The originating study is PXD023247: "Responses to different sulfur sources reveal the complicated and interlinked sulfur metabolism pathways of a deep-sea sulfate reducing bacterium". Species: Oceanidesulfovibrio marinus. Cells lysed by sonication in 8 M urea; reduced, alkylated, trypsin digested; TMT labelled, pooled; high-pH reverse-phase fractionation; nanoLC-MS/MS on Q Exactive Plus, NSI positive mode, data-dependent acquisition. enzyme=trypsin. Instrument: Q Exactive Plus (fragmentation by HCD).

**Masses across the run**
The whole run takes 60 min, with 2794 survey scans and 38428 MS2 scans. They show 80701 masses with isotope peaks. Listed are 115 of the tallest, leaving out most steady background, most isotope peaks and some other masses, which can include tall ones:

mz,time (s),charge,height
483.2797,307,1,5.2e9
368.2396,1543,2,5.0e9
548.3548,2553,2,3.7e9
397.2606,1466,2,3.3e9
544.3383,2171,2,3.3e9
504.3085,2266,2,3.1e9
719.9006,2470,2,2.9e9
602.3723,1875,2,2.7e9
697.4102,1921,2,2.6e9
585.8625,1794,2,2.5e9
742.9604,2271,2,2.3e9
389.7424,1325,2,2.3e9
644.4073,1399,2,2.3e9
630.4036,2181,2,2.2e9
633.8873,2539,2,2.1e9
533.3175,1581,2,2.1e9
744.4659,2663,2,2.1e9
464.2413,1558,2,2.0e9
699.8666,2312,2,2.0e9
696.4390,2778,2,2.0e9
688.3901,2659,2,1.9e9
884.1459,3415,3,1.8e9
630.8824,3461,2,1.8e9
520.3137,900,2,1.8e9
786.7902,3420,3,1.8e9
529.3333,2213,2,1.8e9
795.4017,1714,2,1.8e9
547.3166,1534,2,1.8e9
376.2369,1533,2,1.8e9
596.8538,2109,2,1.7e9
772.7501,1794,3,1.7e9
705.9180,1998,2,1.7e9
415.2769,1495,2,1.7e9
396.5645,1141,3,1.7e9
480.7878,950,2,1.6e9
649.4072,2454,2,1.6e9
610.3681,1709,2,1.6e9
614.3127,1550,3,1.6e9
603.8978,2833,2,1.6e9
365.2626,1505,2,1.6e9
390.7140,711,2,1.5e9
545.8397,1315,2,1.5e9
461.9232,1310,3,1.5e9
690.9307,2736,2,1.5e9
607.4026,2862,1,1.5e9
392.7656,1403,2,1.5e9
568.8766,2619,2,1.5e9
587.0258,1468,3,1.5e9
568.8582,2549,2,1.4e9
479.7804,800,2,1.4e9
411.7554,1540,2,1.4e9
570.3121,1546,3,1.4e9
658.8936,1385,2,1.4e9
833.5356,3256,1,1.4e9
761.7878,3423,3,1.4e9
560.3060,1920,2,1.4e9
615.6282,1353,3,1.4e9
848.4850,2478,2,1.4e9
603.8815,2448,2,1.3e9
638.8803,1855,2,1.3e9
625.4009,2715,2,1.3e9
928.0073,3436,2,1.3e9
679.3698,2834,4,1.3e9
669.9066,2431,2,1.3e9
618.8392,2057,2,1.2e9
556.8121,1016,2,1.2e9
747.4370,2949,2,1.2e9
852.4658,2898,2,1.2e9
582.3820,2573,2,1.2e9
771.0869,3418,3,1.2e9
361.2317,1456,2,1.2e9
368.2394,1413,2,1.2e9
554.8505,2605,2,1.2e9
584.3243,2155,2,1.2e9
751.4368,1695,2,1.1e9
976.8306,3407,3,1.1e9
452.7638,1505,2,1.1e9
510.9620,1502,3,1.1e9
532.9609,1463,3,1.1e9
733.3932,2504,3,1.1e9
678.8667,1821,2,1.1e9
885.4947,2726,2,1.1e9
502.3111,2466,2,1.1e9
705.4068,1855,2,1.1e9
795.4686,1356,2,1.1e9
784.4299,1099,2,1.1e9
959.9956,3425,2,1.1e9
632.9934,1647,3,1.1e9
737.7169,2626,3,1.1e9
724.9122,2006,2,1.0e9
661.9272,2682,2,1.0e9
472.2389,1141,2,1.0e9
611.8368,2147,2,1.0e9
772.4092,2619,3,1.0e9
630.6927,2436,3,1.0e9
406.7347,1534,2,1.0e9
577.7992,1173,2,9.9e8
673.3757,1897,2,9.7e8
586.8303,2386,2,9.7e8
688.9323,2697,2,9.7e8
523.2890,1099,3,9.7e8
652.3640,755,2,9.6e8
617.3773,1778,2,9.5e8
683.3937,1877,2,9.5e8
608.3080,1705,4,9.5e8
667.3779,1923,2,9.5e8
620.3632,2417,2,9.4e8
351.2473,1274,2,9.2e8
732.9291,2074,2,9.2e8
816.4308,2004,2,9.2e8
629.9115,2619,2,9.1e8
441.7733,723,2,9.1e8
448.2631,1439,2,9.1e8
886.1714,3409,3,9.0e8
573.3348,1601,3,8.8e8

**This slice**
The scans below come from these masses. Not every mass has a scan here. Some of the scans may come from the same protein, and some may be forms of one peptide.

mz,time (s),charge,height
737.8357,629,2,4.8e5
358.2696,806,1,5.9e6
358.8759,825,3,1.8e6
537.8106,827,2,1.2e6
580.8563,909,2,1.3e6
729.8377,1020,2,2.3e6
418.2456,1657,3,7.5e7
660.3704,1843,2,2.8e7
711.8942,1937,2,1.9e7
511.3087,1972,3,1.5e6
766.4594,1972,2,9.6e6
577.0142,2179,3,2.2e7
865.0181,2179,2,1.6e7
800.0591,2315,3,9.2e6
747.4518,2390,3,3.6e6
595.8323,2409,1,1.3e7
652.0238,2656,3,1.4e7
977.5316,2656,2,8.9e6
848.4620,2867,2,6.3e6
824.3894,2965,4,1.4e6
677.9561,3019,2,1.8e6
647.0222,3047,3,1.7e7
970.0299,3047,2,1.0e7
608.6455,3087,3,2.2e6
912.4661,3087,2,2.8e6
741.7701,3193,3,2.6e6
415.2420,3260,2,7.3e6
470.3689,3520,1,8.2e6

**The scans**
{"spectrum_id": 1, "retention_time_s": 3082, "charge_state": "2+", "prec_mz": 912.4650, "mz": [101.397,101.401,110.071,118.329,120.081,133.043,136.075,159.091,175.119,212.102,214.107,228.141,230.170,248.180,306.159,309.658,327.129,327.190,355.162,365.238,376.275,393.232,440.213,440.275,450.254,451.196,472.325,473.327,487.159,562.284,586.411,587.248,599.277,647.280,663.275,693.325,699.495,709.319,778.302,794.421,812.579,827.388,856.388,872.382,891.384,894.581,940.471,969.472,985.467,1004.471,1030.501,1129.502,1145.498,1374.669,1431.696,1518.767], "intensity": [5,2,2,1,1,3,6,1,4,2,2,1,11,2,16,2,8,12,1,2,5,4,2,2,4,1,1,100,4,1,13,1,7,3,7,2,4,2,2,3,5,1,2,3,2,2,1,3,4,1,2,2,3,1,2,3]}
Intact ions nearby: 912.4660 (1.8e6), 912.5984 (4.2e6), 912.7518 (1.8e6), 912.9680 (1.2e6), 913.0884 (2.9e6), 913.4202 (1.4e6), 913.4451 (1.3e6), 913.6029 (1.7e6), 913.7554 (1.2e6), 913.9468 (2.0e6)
Top hit: [+229.1629]-YGPPAEADLIFDMR
Posterior probability: 90%
Protein: RNase adapter RapZ (rapZ, A0ABX6NBR5)
Identified fragments:
| m/z | ion |
|---|---|
| 120.081 | immonium F |
| 136.075 | immonium Y |
| 175.119 | y1 |
| 230.170 | whole tag |
| 306.159 | y2 |
| 365.238 | a1 |
| 393.232 | b1 |
| 450.254 | b2 |
| 794.421 | y6 |
| 1030.501 | b8 |
| 1374.669 | y12 |
| 1431.696 | y13 |
| 1518.767 | b12 |

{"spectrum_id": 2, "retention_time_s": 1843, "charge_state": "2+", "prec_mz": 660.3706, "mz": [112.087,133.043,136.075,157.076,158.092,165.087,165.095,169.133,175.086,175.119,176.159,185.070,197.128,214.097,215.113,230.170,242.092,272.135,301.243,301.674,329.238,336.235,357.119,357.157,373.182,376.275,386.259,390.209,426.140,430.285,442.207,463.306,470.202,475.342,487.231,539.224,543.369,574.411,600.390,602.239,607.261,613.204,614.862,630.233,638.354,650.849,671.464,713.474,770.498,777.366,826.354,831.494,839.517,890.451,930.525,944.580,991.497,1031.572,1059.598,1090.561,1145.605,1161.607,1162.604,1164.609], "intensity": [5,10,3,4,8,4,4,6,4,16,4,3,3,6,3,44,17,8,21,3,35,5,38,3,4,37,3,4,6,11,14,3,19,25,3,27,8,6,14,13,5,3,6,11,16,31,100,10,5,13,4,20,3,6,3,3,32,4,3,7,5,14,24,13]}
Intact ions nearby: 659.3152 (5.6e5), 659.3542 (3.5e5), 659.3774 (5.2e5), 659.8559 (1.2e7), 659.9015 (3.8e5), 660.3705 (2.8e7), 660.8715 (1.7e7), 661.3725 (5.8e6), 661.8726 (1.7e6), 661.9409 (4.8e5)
Top hit: [+229.1629]-VTLGIGC[+57.0215]TGGR
Posterior probability: 99%
Protein: RNase adapter RapZ (rapZ, A0ABX6NBR5)
Identified fragments:
| m/z | ion |
|---|---|
| 112.087 | immonium R-NH3 |
| 133.043 | immonium C(cam) |
| 158.092 | y1-NH3 |
| 175.119 | y1 |
| 215.113 | y2-NH3 |
| 230.170 | whole tag |
| 272.135 | y3-NH3 |
| 301.243 | a1 |
| 329.238 | b1 |
| 373.182 | y4-NH3 |
| 390.209 | y4 |
| 430.285 | b2 |
| 543.369 | b3 |
| 600.390 | b4 |
| 607.261 | y6 |
| 713.474 | b5 |
| 770.498 | b6 |
| 777.366 | y8 |
| 890.451 | y9 |
| 930.525 | b7 |
| 991.497 | y10 |
| 1031.572 | b8 |

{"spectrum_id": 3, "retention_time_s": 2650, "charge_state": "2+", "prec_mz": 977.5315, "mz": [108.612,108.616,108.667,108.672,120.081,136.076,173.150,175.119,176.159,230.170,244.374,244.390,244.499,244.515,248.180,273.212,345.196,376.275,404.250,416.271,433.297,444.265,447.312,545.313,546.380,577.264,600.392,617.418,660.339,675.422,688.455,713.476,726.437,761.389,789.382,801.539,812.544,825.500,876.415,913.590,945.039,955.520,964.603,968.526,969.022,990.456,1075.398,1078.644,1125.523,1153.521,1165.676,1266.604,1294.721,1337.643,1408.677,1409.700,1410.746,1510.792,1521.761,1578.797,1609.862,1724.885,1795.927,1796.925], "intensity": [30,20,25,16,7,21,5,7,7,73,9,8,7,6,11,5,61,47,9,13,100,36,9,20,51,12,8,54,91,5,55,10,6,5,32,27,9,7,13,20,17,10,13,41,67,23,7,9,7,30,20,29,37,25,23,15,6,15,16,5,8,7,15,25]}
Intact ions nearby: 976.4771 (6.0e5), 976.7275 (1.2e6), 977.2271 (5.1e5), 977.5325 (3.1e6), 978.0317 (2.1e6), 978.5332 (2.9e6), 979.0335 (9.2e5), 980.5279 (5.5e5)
Top hit: [+229.1629]-DVTDESNYLAALGK[+229.1629]
Posterior probability: 99%
Protein: Flotillin family protein (E8L03_11735, A0ABX6NIV4)
Identified fragments:
| m/z | ion |
|---|---|
| 136.076 | immonium Y |
| 230.170 | whole tag |
| 345.196 | b1 |
| 376.275 | y1 |
| 416.271 | a2 |
| 433.297 | y2 |
| 444.265 | b2 |
| 545.313 | b3 |
| 546.380 | y3 |
| 600.392 | y4-NH3 |
| 617.418 | y4 |
| 660.339 | b4 |
| 688.455 | y5 |
| 761.389 | a5 |
| 789.382 | b5 |
| 801.539 | y6 |
| 876.415 | b6 |
| 964.603 | y7 |
| 968.526 | precursor-H2O(2+) |
| 969.022 | precursor-NH3(2+) |
| 990.456 | b7 |
| 1078.644 | y8 |
| 1125.523 | a8 |
| 1153.521 | b8 |
| 1165.676 | y9 |
| 1266.604 | b9 |
| 1294.721 | y10 |
| 1337.643 | b10 |
| 1408.677 | b11 |
| 1510.792 | y12 |
| 1521.761 | b12 |
| 1578.797 | b13 |
| 1609.862 | y13 |

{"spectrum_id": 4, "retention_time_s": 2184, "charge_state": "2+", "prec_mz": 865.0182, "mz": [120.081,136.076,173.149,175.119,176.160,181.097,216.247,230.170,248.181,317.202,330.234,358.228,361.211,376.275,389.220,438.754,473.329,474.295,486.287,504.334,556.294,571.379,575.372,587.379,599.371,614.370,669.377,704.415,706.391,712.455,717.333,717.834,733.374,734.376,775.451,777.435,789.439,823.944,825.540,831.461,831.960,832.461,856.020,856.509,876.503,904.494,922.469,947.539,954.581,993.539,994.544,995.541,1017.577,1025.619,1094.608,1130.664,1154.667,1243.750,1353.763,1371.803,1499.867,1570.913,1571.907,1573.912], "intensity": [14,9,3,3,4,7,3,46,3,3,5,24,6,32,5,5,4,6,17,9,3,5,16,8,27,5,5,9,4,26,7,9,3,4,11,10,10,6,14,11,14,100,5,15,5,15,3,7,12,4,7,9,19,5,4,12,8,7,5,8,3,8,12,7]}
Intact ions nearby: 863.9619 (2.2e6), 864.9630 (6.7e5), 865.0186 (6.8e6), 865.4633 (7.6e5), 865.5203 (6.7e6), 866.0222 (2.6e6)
Top hit: [+229.1629]-QQLIIEAEAQK[+229.1629]
Posterior probability: 99%
Protein: Flotillin family protein (E8L03_11735, A0ABX6NIV4)
Identified fragments:
| m/z | ion |
|---|---|
| 230.170 | whole tag |
| 330.234 | a1 |
| 358.228 | b1 |
| 376.275 | y1 |
| 486.287 | b2 |
| 504.334 | y2 |
| 571.379 | a3 |
| 575.372 | y3 |
| 599.371 | b3 |
| 704.415 | y4 |
| 712.455 | b4 |
| 775.451 | y5 |
| 825.540 | b5 |
| 856.509 | precursor-NH3(2+) |
| 904.494 | y6 |
| 954.581 | b6 |
| 1017.577 | y7 |
| 1025.619 | b7 |
| 1130.664 | y8 |
| 1154.667 | b8 |
| 1243.750 | y9 |
| 1353.763 | b10 |
| 1371.803 | y10 |

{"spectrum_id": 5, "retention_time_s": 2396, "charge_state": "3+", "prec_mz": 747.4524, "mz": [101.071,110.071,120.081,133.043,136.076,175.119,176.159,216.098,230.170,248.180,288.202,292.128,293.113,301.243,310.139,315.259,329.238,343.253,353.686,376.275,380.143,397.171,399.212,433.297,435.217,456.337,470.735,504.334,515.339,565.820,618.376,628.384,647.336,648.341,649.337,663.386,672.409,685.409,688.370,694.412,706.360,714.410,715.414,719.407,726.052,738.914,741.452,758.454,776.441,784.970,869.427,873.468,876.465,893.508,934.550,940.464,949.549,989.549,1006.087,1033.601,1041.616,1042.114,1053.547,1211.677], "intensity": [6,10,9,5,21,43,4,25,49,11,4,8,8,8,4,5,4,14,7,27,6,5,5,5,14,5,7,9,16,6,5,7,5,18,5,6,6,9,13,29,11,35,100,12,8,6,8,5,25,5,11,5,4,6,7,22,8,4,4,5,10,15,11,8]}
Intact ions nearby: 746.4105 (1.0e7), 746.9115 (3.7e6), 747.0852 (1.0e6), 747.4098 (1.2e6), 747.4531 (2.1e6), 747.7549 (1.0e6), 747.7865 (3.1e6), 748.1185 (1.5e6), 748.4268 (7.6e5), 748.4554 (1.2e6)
Top hit: [+229.1629]-LLSEK[+229.1629]PENITVGQVVR
Posterior probability: 99%
Protein: RrF2 family transcriptional regulator (DQK91_01770, A0A6P1ZN03)
Identified fragments:
| m/z | ion |
|---|---|
| 101.071 | immonium Q |
| 175.119 | y1 |
| 230.170 | whole tag |
| 315.259 | a1 |
| 343.253 | b1 |
| 456.337 | b2 |
| 515.339 | b5(2+) |
| 628.384 | b7(2+) |
| 672.409 | b4 |
| 685.409 | b8(2+) |
| 741.452 | precursor-H2O(3+) |
| 758.454 | y7 |
| 784.970 | y12(2+) |
| 934.550 | b13(2+) |
| 949.549 | y15(2+) |
| 1211.677 | y11 |

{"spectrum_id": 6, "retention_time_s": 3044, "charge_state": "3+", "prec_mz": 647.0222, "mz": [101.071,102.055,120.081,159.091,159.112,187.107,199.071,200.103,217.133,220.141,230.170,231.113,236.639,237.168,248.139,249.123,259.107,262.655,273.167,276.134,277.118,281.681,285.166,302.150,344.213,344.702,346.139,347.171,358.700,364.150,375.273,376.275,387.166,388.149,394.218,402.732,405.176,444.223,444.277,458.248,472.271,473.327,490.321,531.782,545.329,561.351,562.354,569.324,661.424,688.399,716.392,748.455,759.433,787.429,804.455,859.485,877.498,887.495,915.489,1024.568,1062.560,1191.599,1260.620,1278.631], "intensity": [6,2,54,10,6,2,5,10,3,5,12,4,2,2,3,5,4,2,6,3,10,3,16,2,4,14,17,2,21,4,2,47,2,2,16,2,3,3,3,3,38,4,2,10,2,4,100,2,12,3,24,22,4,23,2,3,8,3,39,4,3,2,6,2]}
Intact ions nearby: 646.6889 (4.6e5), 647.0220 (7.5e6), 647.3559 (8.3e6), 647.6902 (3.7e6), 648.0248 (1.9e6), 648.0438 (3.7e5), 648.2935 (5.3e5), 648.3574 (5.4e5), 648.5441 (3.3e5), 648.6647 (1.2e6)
Top hit: [+229.1629]-NQPFAQFESVWK[+229.1629]
Posterior probability: 99%
Protein: Uncharacterized protein (DQK91_14095, A0A6P1ZE46)
Identified fragments:
| m/z | ion |
|---|---|
| 101.071 | immonium Q |
| 102.055 | immonium E |
| 120.081 | immonium F |
| 159.091 | immonium W |
| 159.112 | internal SV-CO |
| 187.107 | internal SV |
| 200.103 | internal AQ |
| 230.170 | whole tag |
| 248.139 | internal QF-CO |
| 249.123 | internal FE-CO |
| 259.107 | internal FE-H2O |
| 273.167 | y2-NH3(2+) |
| 276.134 | internal QF |
| 277.118 | internal FE |
| 281.681 | y2(2+) |
| 344.213 | b1 |
| 346.139 | internal FES-H2O |
| 347.171 | internal FAQ |
| 364.150 | internal FES |
| 376.275 | y1 |
| 387.166 | internal QFE-H2O |
| 405.176 | internal QFE |
| 444.223 | internal QPFA |
| 444.277 | a2 |
| 472.271 | b2 |
| 545.329 | y2-NH3 |
| 562.354 | y2 |
| 569.324 | b3 |
| 661.424 | y3 |
| 688.399 | a4 |
| 716.392 | b4 |
| 748.455 | y4 |
| 759.433 | a5 |
| 787.429 | b5 |
| 859.485 | y5-H2O |
| 877.498 | y5 |
| 887.495 | a6 |
| 915.489 | b6 |
| 1024.568 | y6 |
| 1062.560 | b7 |
| 1191.599 | b8 |
| 1260.620 | b9-H2O |
| 1278.631 | b9 |

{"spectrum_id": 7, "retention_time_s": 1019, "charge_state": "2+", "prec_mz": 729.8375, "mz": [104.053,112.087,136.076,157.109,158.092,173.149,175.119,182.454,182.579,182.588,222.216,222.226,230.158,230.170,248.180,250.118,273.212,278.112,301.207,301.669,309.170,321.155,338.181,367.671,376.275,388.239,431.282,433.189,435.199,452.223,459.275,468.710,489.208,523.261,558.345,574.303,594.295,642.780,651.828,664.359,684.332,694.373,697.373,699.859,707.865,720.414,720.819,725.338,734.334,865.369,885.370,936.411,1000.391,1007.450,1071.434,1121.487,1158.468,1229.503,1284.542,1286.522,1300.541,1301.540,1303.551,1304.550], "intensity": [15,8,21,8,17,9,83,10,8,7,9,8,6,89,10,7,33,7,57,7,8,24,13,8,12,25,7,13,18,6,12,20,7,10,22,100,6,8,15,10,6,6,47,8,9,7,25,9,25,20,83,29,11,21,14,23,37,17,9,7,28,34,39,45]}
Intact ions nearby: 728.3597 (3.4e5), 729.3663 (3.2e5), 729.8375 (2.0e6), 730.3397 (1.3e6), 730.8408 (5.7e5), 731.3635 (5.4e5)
Top hit: [+229.1629]-ASADC[+57.0215]MAANYR
Posterior probability: 99%
Protein: diguanylate cyclase (DQK91_03080, A0A6P1ZML7)
Identified fragments:
| m/z | ion |
|---|---|
| 104.053 | immonium M |
| 112.087 | immonium R-NH3 |
| 136.076 | immonium Y |
| 157.109 | y1-H2O |
| 158.092 | y1-NH3 |
| 175.119 | y1 |
| 230.170 | whole tag |
| 250.118 | internal NY-CO |
| 273.212 | a1 |
| 278.112 | internal NY |
| 301.207 | b1 |
| 321.155 | y2-NH3 |
| 338.181 | y2 |
| 388.239 | b2 |
| 431.282 | a3 |
| 435.199 | y3-NH3 |
| 452.223 | y3 |
| 459.275 | b3 |
| 523.261 | y4 |
| 574.303 | b4 |
| 594.295 | y5 |
| 725.338 | y6 |
| 734.334 | b5 |
| 865.369 | b6 |
| 885.370 | y7 |
| 936.411 | b7 |
| 1000.391 | y8 |
| 1007.450 | b8 |
| 1071.434 | y9 |
| 1121.487 | b9 |
| 1158.468 | y10 |
| 1284.542 | b10 |

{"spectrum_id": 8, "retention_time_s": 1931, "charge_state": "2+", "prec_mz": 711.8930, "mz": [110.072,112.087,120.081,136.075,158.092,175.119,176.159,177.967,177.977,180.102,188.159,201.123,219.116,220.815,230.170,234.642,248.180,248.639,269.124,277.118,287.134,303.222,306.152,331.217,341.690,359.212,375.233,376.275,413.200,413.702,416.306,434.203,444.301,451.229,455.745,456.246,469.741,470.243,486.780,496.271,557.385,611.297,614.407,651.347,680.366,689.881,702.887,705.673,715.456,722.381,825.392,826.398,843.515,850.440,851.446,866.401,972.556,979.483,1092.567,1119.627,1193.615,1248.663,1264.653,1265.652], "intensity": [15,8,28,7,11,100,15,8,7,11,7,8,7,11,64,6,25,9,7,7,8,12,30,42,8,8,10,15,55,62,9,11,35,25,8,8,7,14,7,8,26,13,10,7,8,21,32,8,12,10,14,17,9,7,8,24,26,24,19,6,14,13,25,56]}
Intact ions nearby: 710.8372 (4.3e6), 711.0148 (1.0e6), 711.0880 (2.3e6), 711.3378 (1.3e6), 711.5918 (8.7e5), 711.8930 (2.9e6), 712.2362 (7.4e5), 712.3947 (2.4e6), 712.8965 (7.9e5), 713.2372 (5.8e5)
Top hit: [+229.1629]-TIIGTQEFER
Posterior probability: 99%
Protein: Zinc dependent phospholipase C (E8L03_11540, A0ABX6NG27)
Identified fragments:
| m/z | ion |
|---|---|
| 112.087 | immonium R-NH3 |
| 120.081 | immonium F |
| 158.092 | y1-NH3 |
| 175.119 | y1 |
| 230.170 | whole tag |
| 277.118 | internal EF |
| 287.134 | y2-NH3 |
| 303.222 | a1 |
| 331.217 | b1 |
| 416.306 | a2 |
| 434.203 | y3-NH3 |
| 444.301 | b2 |
| 451.229 | y3 |
| 557.385 | b3 |
| 614.407 | b4 |
| 702.887 | precursor-H2O(2+) |
| 715.456 | b5 |
| 843.515 | b6 |
| 866.401 | y7 |
| 972.556 | b7 |
| 979.483 | y8 |
| 1092.567 | y9 |
| 1119.627 | b8 |
| 1248.663 | b9 |

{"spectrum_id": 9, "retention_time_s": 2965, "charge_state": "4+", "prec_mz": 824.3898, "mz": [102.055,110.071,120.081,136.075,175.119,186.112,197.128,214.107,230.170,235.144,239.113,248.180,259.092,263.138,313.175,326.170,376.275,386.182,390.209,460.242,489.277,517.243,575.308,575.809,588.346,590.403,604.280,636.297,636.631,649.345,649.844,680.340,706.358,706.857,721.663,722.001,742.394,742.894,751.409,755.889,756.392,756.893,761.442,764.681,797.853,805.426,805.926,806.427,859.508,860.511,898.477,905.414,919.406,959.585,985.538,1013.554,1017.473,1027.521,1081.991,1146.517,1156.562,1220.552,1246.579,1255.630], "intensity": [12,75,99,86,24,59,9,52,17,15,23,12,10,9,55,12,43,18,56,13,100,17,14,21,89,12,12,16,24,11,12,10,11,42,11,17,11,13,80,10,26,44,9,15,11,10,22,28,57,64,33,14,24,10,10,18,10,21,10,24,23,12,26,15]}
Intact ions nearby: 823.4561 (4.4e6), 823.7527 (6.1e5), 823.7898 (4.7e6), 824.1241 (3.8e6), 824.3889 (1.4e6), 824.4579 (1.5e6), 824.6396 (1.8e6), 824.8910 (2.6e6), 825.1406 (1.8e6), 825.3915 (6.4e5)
Top hit: no reliable match

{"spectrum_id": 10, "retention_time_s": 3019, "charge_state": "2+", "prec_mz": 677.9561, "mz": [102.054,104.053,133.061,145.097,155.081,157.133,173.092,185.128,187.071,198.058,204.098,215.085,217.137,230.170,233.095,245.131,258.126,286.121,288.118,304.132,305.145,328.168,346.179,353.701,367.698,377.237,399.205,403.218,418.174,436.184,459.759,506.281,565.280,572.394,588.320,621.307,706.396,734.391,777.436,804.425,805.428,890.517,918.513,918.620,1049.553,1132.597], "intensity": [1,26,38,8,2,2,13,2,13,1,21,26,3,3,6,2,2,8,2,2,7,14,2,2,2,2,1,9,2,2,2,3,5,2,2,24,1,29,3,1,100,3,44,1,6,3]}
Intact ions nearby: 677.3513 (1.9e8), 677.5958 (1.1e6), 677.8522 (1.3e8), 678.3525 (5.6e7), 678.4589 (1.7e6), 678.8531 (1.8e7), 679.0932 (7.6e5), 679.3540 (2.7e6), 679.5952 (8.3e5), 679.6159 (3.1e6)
Top hit: no reliable match

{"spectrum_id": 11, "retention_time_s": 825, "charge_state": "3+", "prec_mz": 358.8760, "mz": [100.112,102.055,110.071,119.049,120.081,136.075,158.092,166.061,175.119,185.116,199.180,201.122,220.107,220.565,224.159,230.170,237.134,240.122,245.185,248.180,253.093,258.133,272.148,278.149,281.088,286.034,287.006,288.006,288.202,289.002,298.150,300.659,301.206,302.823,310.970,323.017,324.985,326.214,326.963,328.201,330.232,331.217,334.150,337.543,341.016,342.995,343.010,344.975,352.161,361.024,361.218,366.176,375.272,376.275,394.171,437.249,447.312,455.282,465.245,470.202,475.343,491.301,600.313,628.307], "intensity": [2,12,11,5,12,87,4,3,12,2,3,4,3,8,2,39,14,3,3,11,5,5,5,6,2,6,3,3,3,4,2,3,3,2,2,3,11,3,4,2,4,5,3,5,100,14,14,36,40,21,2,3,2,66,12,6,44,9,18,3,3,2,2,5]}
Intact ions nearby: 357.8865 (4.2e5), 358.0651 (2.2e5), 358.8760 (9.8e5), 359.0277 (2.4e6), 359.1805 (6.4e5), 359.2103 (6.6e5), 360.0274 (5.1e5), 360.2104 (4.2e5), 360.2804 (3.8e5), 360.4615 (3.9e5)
Top hit: VHDLYAK[+229.1629]
Posterior probability: 95%
Protein: Uncharacterized protein (DQK91_14095, A0A6P1ZE46)
Identified fragments:
| m/z | ion |
|---|---|
| 110.071 | immonium H |
| 136.075 | immonium Y |
| 224.159 | y2(2+) |
| 230.170 | whole tag |
| 237.134 | b2 |
| 334.150 | b3-H2O |
| 352.161 | b3 |
| 366.176 | internal HDL |
| 376.275 | y1 |
| 437.249 | a4 |
| 447.312 | y2 |
| 465.245 | b4 |
| 600.313 | a5 |
| 628.307 | b5 |

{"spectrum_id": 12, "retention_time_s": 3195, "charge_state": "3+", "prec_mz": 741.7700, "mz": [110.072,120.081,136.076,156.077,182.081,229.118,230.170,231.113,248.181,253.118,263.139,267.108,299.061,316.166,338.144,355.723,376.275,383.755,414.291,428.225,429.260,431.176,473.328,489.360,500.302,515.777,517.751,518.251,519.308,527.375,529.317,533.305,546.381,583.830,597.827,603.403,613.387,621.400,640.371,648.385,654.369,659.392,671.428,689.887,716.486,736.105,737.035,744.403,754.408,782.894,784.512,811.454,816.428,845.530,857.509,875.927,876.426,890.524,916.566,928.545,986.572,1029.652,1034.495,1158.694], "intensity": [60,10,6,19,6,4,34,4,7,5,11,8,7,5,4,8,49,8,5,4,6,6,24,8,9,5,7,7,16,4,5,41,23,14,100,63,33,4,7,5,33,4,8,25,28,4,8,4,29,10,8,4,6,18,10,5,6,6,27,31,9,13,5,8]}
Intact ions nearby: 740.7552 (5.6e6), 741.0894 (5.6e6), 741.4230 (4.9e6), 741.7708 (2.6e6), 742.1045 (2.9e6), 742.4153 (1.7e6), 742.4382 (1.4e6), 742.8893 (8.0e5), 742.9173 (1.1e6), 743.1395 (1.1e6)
Top hit: [+229.1629]-AQALPFAHEIAELGGIK[+229.1629]
Posterior probability: 99%
Protein: Flotillin family protein (E8L03_11735, A0ABX6NIV4)
Identified fragments:
| m/z | ion |
|---|---|
| 110.072 | immonium H |
| 120.081 | immonium F |
| 230.170 | whole tag |
| 267.108 | internal HE |
| 316.166 | internal PFA |
| 338.144 | internal AHE |
| 376.275 | y1 |
| 489.360 | y2 |
| 500.302 | b3 |
| 533.305 | b8(2+) |
| 546.381 | y3 |
| 597.827 | b9(2+) |
| 603.403 | y4 |
| 613.387 | b4 |
| 648.385 | y10(2+) |
| 654.369 | b10(2+) |
| 689.887 | b11(2+) |
| 716.486 | y5 |
| 754.408 | b12(2+) |
| 845.530 | y6 |
| 857.509 | b6 |
| 916.566 | y7 |
| 928.545 | b7 |
| 1029.652 | y8 |
| 1158.694 | y9 |

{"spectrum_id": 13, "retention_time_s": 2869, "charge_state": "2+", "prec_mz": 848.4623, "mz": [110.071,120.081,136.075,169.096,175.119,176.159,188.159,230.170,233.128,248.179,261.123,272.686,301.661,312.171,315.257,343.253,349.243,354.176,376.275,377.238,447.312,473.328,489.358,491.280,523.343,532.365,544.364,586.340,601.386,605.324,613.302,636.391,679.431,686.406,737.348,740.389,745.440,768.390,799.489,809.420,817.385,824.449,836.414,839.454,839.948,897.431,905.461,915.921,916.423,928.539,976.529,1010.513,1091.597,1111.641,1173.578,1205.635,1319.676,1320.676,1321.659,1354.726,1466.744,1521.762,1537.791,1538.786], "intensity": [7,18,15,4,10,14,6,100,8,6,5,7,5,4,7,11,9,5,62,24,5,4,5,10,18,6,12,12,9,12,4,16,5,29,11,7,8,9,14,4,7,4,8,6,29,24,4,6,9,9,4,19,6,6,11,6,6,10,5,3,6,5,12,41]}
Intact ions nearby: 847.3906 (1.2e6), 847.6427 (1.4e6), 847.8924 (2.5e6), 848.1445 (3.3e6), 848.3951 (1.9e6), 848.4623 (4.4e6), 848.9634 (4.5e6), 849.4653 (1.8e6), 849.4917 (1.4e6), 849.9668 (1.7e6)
Top hit: [+229.1629]-FNNYEIYFK[+229.1629]
Posterior probability: 99%
Protein: Zinc dependent phospholipase C (E8L03_11540, A0ABX6NG27)
Identified fragments:
| m/z | ion |
|---|---|
| 120.081 | immonium F |
| 136.075 | immonium Y |
| 230.170 | whole tag |
| 349.243 | a1 |
| 376.275 | y1 |
| 377.238 | b1 |
| 491.280 | b2 |
| 523.343 | y2 |
| 605.324 | b3 |
| 686.406 | y3 |
| 740.389 | a4 |
| 768.390 | b4 |
| 799.489 | y4 |
| 839.454 | precursor-H2O(2+) |
| 839.948 | precursor-NH3(2+) |
| 897.431 | b5 |
| 928.539 | y5 |
| 1010.513 | b6 |
| 1091.597 | y6 |
| 1173.578 | b7 |
| 1205.635 | y7 |
| 1319.676 | y8 |
Apparently also in the isolation window: [+229.1629]-IQDSTMIFGVK[+229.1629]/2 at m/z 848.99, with y3 532.365, b3 586.340, y4 679.431, b6 905.461, y8 1111.641, y10 1354.726

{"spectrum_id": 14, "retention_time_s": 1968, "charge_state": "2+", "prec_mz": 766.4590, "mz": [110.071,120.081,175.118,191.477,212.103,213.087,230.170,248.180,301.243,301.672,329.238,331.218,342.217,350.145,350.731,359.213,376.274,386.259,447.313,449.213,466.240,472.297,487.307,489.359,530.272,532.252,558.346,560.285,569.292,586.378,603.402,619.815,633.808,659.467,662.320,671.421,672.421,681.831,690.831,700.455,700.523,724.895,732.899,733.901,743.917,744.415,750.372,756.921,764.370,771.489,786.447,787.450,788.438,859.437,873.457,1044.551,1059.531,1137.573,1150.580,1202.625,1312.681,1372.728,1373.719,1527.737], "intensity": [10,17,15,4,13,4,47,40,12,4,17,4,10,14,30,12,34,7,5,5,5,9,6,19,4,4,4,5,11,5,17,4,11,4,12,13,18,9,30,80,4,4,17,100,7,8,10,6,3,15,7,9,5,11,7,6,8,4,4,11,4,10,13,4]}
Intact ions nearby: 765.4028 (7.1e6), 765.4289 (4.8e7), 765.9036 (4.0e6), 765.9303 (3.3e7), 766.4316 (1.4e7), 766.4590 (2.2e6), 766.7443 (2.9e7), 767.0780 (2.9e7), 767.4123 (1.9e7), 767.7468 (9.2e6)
Top hit: [+229.1629]-ELSQADVIAK[+229.1629]
Posterior probability: 90%
Protein: Transcriptional regulator, IclR family protein (E8L03_12635, A0ABX6NHM0)
Identified fragments:
| m/z | ion |
|---|---|
| 230.170 | whole tag |
| 331.218 | a1 |
| 359.213 | b1 |
| 376.274 | y1 |
| 447.313 | y2 |
| 472.297 | b2 |
| 659.467 | y4 |
| 873.457 | b6 |
Apparently also in the isolation window: [+229.1629]-VGTAADDAAGLAIR/2 at m/z 765.43, with y1 175.118, b2 386.259, b3 487.307, b4 558.346, y7 671.421, y8 786.447, b7 859.437

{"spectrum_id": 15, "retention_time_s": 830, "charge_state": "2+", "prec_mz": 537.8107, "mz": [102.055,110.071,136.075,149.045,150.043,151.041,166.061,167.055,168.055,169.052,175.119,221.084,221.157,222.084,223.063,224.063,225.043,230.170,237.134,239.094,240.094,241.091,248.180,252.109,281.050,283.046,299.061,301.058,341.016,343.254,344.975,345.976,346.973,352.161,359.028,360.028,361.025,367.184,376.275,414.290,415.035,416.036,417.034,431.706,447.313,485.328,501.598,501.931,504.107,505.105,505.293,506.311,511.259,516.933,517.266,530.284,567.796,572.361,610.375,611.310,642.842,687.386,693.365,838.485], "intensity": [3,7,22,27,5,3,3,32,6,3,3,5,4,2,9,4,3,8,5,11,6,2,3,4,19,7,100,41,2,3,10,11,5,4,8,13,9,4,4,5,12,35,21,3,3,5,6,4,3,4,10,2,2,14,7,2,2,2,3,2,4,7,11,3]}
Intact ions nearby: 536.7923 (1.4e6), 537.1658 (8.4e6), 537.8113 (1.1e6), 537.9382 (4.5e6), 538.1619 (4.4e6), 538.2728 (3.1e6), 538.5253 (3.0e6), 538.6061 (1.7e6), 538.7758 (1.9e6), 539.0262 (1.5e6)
The same neutral mass as scan 11, at another charge and at about the same time. The peaks in common include scan 11's b2, b3, y1 and y2.
Top hit: VHDLYAK[+229.1629]
Posterior probability: 65%
Protein: Uncharacterized protein (DQK91_14095, A0A6P1ZE46), if the peptide is right
Identified fragments:
| m/z | ion |
|---|---|
| 110.071 | immonium H |
| 136.075 | immonium Y |
| 230.170 | whole tag |
| 237.134 | b2 |
| 352.161 | b3 |
| 376.275 | y1 |
| 447.313 | y2 |
| 610.375 | y3 |
| 838.485 | y5 |

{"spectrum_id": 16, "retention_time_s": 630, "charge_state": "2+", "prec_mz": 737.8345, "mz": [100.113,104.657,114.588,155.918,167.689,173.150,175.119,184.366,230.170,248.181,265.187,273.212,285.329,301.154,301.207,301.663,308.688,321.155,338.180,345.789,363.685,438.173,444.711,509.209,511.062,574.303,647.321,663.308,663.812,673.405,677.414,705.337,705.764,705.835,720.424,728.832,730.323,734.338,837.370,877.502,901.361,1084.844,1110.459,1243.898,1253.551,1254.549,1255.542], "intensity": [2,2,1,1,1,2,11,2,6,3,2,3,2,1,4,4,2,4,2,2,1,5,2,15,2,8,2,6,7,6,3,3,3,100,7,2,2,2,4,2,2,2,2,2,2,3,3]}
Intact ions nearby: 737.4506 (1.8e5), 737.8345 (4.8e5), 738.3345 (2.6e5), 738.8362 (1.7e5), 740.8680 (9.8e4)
Relative to scan 7, this peptide measures about 15.99 Da heavier. The peaks in common include that scan's b1, b4, b5, y1 and y2. Shifted by that mass: that scan's y7 to 901.361.
Top hit: [+229.1629]-ASADC[+57.0215]M[+15.9949]AANYR
Posterior probability: 99%
Protein: diguanylate cyclase (DQK91_03080, A0A6P1ZML7)
Identified fragments:
| m/z | ion |
|---|---|
| 175.119 | y1 |
| 230.170 | whole tag |
| 273.212 | a1 |
| 301.207 | b1 |
| 321.155 | y2-NH3 |
| 338.180 | y2 |
| 574.303 | b4 |
| 705.835 | precursor-CH4SO(2+) |
| 728.832 | precursor-H2O(2+) |
| 734.338 | b5 |
| 837.370 | y7-CH4SO |
| 901.361 | y7 |
| 1110.459 | y10-CH4SO |

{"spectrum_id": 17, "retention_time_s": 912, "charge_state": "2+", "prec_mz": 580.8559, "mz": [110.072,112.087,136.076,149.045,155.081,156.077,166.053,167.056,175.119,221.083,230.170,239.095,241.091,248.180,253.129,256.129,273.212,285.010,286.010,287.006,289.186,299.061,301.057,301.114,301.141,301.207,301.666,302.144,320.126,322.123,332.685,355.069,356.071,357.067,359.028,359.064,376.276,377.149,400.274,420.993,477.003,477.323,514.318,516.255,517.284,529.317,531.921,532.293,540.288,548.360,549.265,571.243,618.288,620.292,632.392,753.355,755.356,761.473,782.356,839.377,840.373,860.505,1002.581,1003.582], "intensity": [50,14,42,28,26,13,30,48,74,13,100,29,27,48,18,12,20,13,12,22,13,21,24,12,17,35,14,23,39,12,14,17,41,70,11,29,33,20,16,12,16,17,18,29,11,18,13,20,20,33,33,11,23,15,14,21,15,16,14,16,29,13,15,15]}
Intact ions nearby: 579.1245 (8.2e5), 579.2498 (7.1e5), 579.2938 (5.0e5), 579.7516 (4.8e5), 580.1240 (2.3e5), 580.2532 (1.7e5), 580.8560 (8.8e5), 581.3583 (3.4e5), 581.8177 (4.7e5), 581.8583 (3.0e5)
Top hit: [+229.1629]-AVEAANK[+229.1629]
Posterior probability: 65%
Close rivals: [+229.1629]-AVEGAQK[+229.1629], probability 20%
More than one peptide fits the precursor and some of the fragments.
Protein: HPt domain-containing protein (DQK91_20160, A0A6P1ZBW0), if the peptide is right
Identified fragments (first sequence):
| m/z | ion |
|---|---|
| 230.170 | whole tag |
| 273.212 | a1 |
| 301.207 | b1 |
| 376.276 | y1 |
| 400.274 | b2 |
| 529.317 | b3 |
| 632.392 | y4 |
| 860.505 | y6 |

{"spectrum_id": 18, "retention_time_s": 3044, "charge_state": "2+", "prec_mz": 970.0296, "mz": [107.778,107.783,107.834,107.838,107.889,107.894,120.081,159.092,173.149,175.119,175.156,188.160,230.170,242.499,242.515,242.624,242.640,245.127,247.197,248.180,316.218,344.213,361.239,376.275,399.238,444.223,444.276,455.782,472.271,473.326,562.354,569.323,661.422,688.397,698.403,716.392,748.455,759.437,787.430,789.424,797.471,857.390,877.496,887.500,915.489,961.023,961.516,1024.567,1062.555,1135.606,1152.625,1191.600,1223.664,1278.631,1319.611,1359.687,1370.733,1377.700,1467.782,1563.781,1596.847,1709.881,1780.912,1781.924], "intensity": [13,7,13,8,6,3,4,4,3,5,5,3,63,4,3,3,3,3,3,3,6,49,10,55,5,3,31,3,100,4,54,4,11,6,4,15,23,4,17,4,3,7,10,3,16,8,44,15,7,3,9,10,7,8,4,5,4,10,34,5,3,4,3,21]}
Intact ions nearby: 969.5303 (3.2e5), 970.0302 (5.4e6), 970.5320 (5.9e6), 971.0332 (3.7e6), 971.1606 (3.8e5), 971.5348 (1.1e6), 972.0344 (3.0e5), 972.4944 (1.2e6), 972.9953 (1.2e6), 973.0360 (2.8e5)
The same neutral mass as scan 6, in a different charge state and at about the same time. Shared peaks include scan 6's b8, b9, y1, y2, y3, y4, y5 and y6.
Top hit: [+229.1629]-NQPFAQFESVWK[+229.1629]
Posterior probability: 99%
Protein: Uncharacterized protein (DQK91_14095, A0A6P1ZE46)
Identified fragments:
| m/z | ion |
|---|---|
| 120.081 | immonium F |
| 159.092 | immonium W |
| 230.170 | whole tag |
| 245.127 | internal PF |
| 316.218 | a1 |
| 344.213 | b1 |
| 376.275 | y1 |
| 444.223 | internal QPFA |
| 444.276 | a2 |
| 472.271 | b2 |
| 562.354 | y2 |
| 569.323 | b3 |
| 661.422 | y3 |
| 688.397 | a4 |
| 716.392 | b4 |
| 748.455 | y4 |
| 759.437 | a5 |
| 787.430 | b5 |
| 789.424 | y11-H2O(2+) |
| 877.496 | y5 |
| 915.489 | b6 |
| 961.023 | precursor-H2O(2+) |
| 961.516 | precursor-NH3(2+) |
| 1024.567 | y6 |
| 1062.555 | b7 |
| 1135.606 | y7-NH3 |
| 1152.625 | y7 |
| 1191.600 | b8 |
| 1223.664 | y8 |
| 1278.631 | b9 |
| 1359.687 | b10-H2O |
| 1370.733 | y9 |
| 1377.700 | b10 |
| 1467.782 | y10 |
| 1563.781 | b11 |

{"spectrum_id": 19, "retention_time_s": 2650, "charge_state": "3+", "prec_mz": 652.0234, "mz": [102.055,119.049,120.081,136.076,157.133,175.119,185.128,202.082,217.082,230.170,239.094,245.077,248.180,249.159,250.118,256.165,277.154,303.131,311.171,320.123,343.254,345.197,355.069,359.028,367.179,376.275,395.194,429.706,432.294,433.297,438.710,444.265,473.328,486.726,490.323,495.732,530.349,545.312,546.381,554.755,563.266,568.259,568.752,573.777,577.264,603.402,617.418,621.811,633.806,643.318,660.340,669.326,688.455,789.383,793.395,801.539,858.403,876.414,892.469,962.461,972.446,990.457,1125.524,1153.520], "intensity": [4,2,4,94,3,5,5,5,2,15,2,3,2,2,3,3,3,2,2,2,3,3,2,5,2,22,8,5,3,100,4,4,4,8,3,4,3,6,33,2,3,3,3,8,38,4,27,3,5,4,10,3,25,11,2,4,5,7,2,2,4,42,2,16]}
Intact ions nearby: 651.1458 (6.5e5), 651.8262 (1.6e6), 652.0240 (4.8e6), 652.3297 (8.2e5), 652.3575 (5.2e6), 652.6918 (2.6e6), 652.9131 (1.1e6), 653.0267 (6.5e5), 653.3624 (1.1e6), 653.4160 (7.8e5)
Same neutral mass as scan 3, at another charge and at about the same time. Shared peaks include scan 3's b7, b8, y1, y2, y3, y4, y5 and y6.
Top hit: [+229.1629]-DVTDESNYLAALGK[+229.1629]
Posterior probability: 99%
Protein: Flotillin family protein (E8L03_11735, A0ABX6NIV4)
Identified fragments:
| m/z | ion |
|---|---|
| 102.055 | immonium E |
| 136.076 | immonium Y |
| 157.133 | internal LA-CO |
| 185.128 | internal LA |
| 202.082 | internal SN |
| 217.082 | internal TD |
| 230.170 | whole tag |
| 245.077 | internal DE |
| 249.159 | internal YL-CO |
| 256.165 | internal LAA |
| 277.154 | internal YL |
| 345.197 | b1 |
| 376.275 | y1 |
| 433.297 | y2 |
| 444.265 | b2 |
| 545.312 | b3 |
| 546.381 | y3 |
| 617.418 | y4 |
| 660.340 | b4 |
| 688.455 | y5 |
| 789.383 | b5 |
| 801.539 | y6 |
| 858.403 | b6-H2O |
| 876.414 | b6 |
| 962.461 | a7 |
| 972.446 | b7-H2O |
| 990.457 | b7 |
| 1125.524 | a8 |
| 1153.520 | b8 |

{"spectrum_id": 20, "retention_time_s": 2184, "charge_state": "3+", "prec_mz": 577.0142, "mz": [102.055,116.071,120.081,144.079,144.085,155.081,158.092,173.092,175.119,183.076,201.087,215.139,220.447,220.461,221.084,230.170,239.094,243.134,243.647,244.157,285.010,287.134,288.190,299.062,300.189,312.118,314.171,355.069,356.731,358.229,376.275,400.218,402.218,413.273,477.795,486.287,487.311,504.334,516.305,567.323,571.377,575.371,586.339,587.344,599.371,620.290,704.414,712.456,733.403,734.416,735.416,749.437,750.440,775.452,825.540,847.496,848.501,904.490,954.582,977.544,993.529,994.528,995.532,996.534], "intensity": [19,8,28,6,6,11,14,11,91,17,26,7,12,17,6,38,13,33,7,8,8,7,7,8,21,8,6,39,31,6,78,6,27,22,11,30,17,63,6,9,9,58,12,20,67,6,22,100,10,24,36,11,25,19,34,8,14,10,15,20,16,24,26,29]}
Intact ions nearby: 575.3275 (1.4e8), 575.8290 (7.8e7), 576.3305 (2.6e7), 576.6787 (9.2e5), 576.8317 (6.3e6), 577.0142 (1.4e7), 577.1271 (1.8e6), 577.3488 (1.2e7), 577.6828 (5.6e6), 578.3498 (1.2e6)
Same neutral mass as scan 4, in a different charge state and at about the same time. Shared peaks include that scan's b5, b6, y1, y2, y3, y4, y5 and y6.
Top hit: [+229.1629]-QQLIIEAEAQK[+229.1629]
Posterior probability: 99%
Protein: Flotillin family protein (E8L03_11735, A0ABX6NIV4)
Identified fragments:
| m/z | ion |
|---|---|
| 102.055 | immonium E |
| 230.170 | whole tag |
| 244.157 | y2-NH3(2+) |
| 288.190 | y3(2+) |
| 314.171 | internal IEA |
| 358.229 | b1 |
| 376.275 | y1 |
| 486.287 | b2 |
| 487.311 | y2-NH3 |
| 504.334 | y2 |
| 571.377 | a3 |
| 575.371 | y3 |
| 599.371 | b3 |
| 704.414 | y4 |
| 712.456 | b4 |
| 775.452 | y5 |
| 825.540 | b5 |
| 904.490 | y6 |
| 954.582 | b6 |

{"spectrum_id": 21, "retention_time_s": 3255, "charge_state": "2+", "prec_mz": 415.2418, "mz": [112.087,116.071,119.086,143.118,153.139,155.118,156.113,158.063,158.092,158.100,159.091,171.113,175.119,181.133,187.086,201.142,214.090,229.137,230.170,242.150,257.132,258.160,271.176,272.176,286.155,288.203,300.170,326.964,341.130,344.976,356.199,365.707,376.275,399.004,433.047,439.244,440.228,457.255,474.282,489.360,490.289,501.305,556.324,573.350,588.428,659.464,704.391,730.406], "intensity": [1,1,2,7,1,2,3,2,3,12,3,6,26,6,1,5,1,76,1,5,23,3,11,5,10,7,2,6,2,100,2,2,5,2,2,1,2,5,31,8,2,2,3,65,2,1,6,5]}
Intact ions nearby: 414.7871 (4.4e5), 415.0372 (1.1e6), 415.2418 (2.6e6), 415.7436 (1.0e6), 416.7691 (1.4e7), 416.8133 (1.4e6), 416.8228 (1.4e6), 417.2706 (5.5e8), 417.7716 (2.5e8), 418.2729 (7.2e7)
Top hit: VAANWLR
Posterior probability: 90%
Protein: Molybdopterin oxidoreductase (E8L03_02760, A0ABX6NBE6)
Identified fragments:
| m/z | ion |
|---|---|
| 112.087 | immonium R-NH3 |
| 143.118 | a2 |
| 158.092 | y1-NH3 |
| 159.091 | immonium W |
| 171.113 | b2 |
| 175.119 | y1 |
| 242.150 | b3 |
| 271.176 | y2-NH3 |
| 286.155 | y4-NH3(2+) |
| 288.203 | y2 |
| 365.707 | y6(2+) |
| 457.255 | y3-NH3 |
| 474.282 | y3 |
| 730.406 | y6 |

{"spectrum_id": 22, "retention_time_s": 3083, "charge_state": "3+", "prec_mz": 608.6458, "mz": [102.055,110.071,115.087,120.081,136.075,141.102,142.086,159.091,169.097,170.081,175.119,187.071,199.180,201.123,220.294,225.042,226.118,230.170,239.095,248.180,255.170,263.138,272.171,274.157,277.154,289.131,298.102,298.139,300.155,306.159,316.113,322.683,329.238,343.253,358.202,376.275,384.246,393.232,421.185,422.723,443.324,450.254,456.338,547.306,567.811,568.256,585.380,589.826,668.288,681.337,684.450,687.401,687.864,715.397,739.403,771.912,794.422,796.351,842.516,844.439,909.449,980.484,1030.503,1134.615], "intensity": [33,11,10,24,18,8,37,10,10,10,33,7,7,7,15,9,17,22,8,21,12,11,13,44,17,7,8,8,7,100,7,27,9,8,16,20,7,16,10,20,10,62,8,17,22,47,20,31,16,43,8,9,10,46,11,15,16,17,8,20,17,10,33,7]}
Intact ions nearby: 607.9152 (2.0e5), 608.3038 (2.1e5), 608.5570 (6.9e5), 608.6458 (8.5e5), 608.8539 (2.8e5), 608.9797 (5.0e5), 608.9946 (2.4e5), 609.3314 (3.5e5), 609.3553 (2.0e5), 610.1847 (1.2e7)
Same neutral mass as scan 1, in a different charge state and at about the same time. Shared peaks include that scan's b1, b2, b8, y1, y2 and y6.
Top hit: [+229.1629]-YGPPAEADLIFDMR
Posterior probability: 99%
Protein: RNase adapter RapZ (rapZ, A0ABX6NBR5)
Identified fragments:
| m/z | ion |
|---|---|
| 102.055 | immonium E |
| 120.081 | immonium F |
| 136.075 | immonium Y |
| 141.102 | internal PA-CO |
| 169.097 | internal PA |
| 175.119 | y1 |
| 187.071 | internal AD |
| 230.170 | whole tag |
| 289.131 | y2-NH3 |
| 298.102 | internal EAD-H2O |
| 298.139 | internal PAE |
| 300.155 | internal ADL |
| 306.159 | y2 |
| 316.113 | internal EAD |
| 393.232 | b1 |
| 421.185 | y3 |
| 450.254 | b2 |
| 547.306 | b3 |
| 568.256 | y4 |
| 681.337 | y5 |
| 687.401 | a5 |
| 715.397 | b5 |
| 794.422 | y6 |
| 844.439 | b6 |
| 909.449 | y7 |
| 980.484 | y8 |
| 1030.503 | b8 |

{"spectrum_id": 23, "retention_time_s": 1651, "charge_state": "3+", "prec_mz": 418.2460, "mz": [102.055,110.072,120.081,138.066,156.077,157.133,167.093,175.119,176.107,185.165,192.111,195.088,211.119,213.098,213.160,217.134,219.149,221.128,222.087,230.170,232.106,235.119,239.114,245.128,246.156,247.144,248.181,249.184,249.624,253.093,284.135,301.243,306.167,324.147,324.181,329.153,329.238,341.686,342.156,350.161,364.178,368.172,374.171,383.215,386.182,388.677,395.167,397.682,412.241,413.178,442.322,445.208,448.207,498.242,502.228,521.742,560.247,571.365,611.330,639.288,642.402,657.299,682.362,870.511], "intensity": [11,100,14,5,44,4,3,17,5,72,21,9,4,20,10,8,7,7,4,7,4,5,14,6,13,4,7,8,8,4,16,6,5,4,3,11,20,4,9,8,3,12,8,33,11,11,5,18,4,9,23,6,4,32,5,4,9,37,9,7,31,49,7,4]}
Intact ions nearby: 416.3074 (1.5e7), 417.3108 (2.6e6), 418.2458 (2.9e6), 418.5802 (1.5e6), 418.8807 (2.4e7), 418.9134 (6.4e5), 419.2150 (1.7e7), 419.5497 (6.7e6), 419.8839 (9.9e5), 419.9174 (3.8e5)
Top hit: [+229.1629]-DILVAEAHR
Posterior probability: 30%
Close rivals: [+229.1629]-DILAVEAHR, probability 25%
Two adjacent residues could be the other way round.
Protein: Flotillin family protein (E8L03_11735, A0ABX6NIV4), if the peptide is right
Identified fragments (first sequence):
| m/z | ion |
|---|---|
| 102.055 | immonium E |
| 110.072 | immonium H |
| 175.119 | y1 |
| 192.111 | y3(2+) |
| 230.170 | whole tag |
| 341.686 | y6(2+) |
| 383.215 | y3 |
| 412.241 | precursor-H2O(3+) |
| 571.365 | b3 |
| 682.362 | y6 |
| 870.511 | b6 |

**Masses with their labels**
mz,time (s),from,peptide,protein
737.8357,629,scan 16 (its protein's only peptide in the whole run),[+229.1629]-ASADC[+57.0215]M[+15.9949]AANYR,diguanylate cyclase (A0A6P1ZML7) (rests on one peptide)
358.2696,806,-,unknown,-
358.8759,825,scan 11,VHDLYAK[+229.1629],Uncharacterized protein (A0A6P1ZE46)
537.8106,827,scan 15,VHDLYAK[+229.1629] (uncertain),"Uncharacterized protein (A0A6P1ZE46), if the peptide is right"
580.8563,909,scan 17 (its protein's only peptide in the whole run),[+229.1629]-AVEAANK[+229.1629] (uncertain),"HPt domain-containing protein (A0A6P1ZBW0), if the peptide is right (rests on one peptide)"
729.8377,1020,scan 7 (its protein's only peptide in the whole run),[+229.1629]-ASADC[+57.0215]MAANYR,diguanylate cyclase (A0A6P1ZML7) (rests on one peptide)
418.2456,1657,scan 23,[+229.1629]-DILVAEAHR (only a guess),"Flotillin family protein (A0ABX6NIV4), if the peptide is right"
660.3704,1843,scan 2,[+229.1629]-VTLGIGC[+57.0215]TGGR,rapZ
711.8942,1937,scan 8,[+229.1629]-TIIGTQEFER,Zinc dependent phospholipase C (A0ABX6NG27)
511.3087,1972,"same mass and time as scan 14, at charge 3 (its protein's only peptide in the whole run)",[+229.1629]-ELSQADVIAK[+229.1629],"Transcriptional regulator, IclR family protein (A0ABX6NHM0) (rests on one peptide)"
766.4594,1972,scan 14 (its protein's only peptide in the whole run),[+229.1629]-ELSQADVIAK[+229.1629],"Transcriptional regulator, IclR family protein (A0ABX6NHM0) (rests on one peptide)"
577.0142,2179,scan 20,[+229.1629]-QQLIIEAEAQK[+229.1629],Flotillin family protein (A0ABX6NIV4)
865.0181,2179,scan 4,[+229.1629]-QQLIIEAEAQK[+229.1629],Flotillin family protein (A0ABX6NIV4)
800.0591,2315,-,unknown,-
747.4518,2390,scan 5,[+229.1629]-LLSEK[+229.1629]PENITVGQVVR,RrF2 family transcriptional regulator (A0A6P1ZN03)
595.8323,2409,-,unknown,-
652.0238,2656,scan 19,[+229.1629]-DVTDESNYLAALGK[+229.1629],Flotillin family protein (A0ABX6NIV4)
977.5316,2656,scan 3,[+229.1629]-DVTDESNYLAALGK[+229.1629],Flotillin family protein (A0ABX6NIV4)
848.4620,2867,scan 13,[+229.1629]-FNNYEIYFK[+229.1629],Zinc dependent phospholipase C (A0ABX6NG27)
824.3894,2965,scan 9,unknown,-
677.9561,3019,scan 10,unknown,-
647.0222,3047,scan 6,[+229.1629]-NQPFAQFESVWK[+229.1629],Uncharacterized protein (A0A6P1ZE46)
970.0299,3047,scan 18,[+229.1629]-NQPFAQFESVWK[+229.1629],Uncharacterized protein (A0A6P1ZE46)
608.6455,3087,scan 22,[+229.1629]-YGPPAEADLIFDMR,rapZ
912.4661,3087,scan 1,[+229.1629]-YGPPAEADLIFDMR,rapZ
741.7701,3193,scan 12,[+229.1629]-AQALPFAHEIAELGGIK[+229.1629],Flotillin family protein (A0ABX6NIV4)
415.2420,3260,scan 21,VAANWLR,Molybdopterin oxidoreductase (A0ABX6NBE6)
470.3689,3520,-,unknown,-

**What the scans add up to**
- Scans 1, 2 and 22: 2 peptides of RNase adapter RapZ (rapZ, A0ABX6NBR5). These scans cover residues 202-215 and 272-282 of its 313 residues.
- Scans 3, 4, 12, 19 and 20: 3 peptides of Flotillin family protein (E8L03_11735, A0ABX6NIV4). These scans cover residues 189-202, 361-371 and 479-495 of its 532 residues. Scan 23 may belong here too.
- Scans 6, 11 and 18: 2 peptides of Uncharacterized protein (DQK91_14095, A0A6P1ZE46). These scans cover residues 2-13 and 84-90 of its 96 residues. Scan 15 may belong here too.
- Scans 8 and 13: 2 peptides of Zinc dependent phospholipase C (E8L03_11540, A0ABX6NG27). These scans cover residues 170-178 and 281-290 of its 368 residues.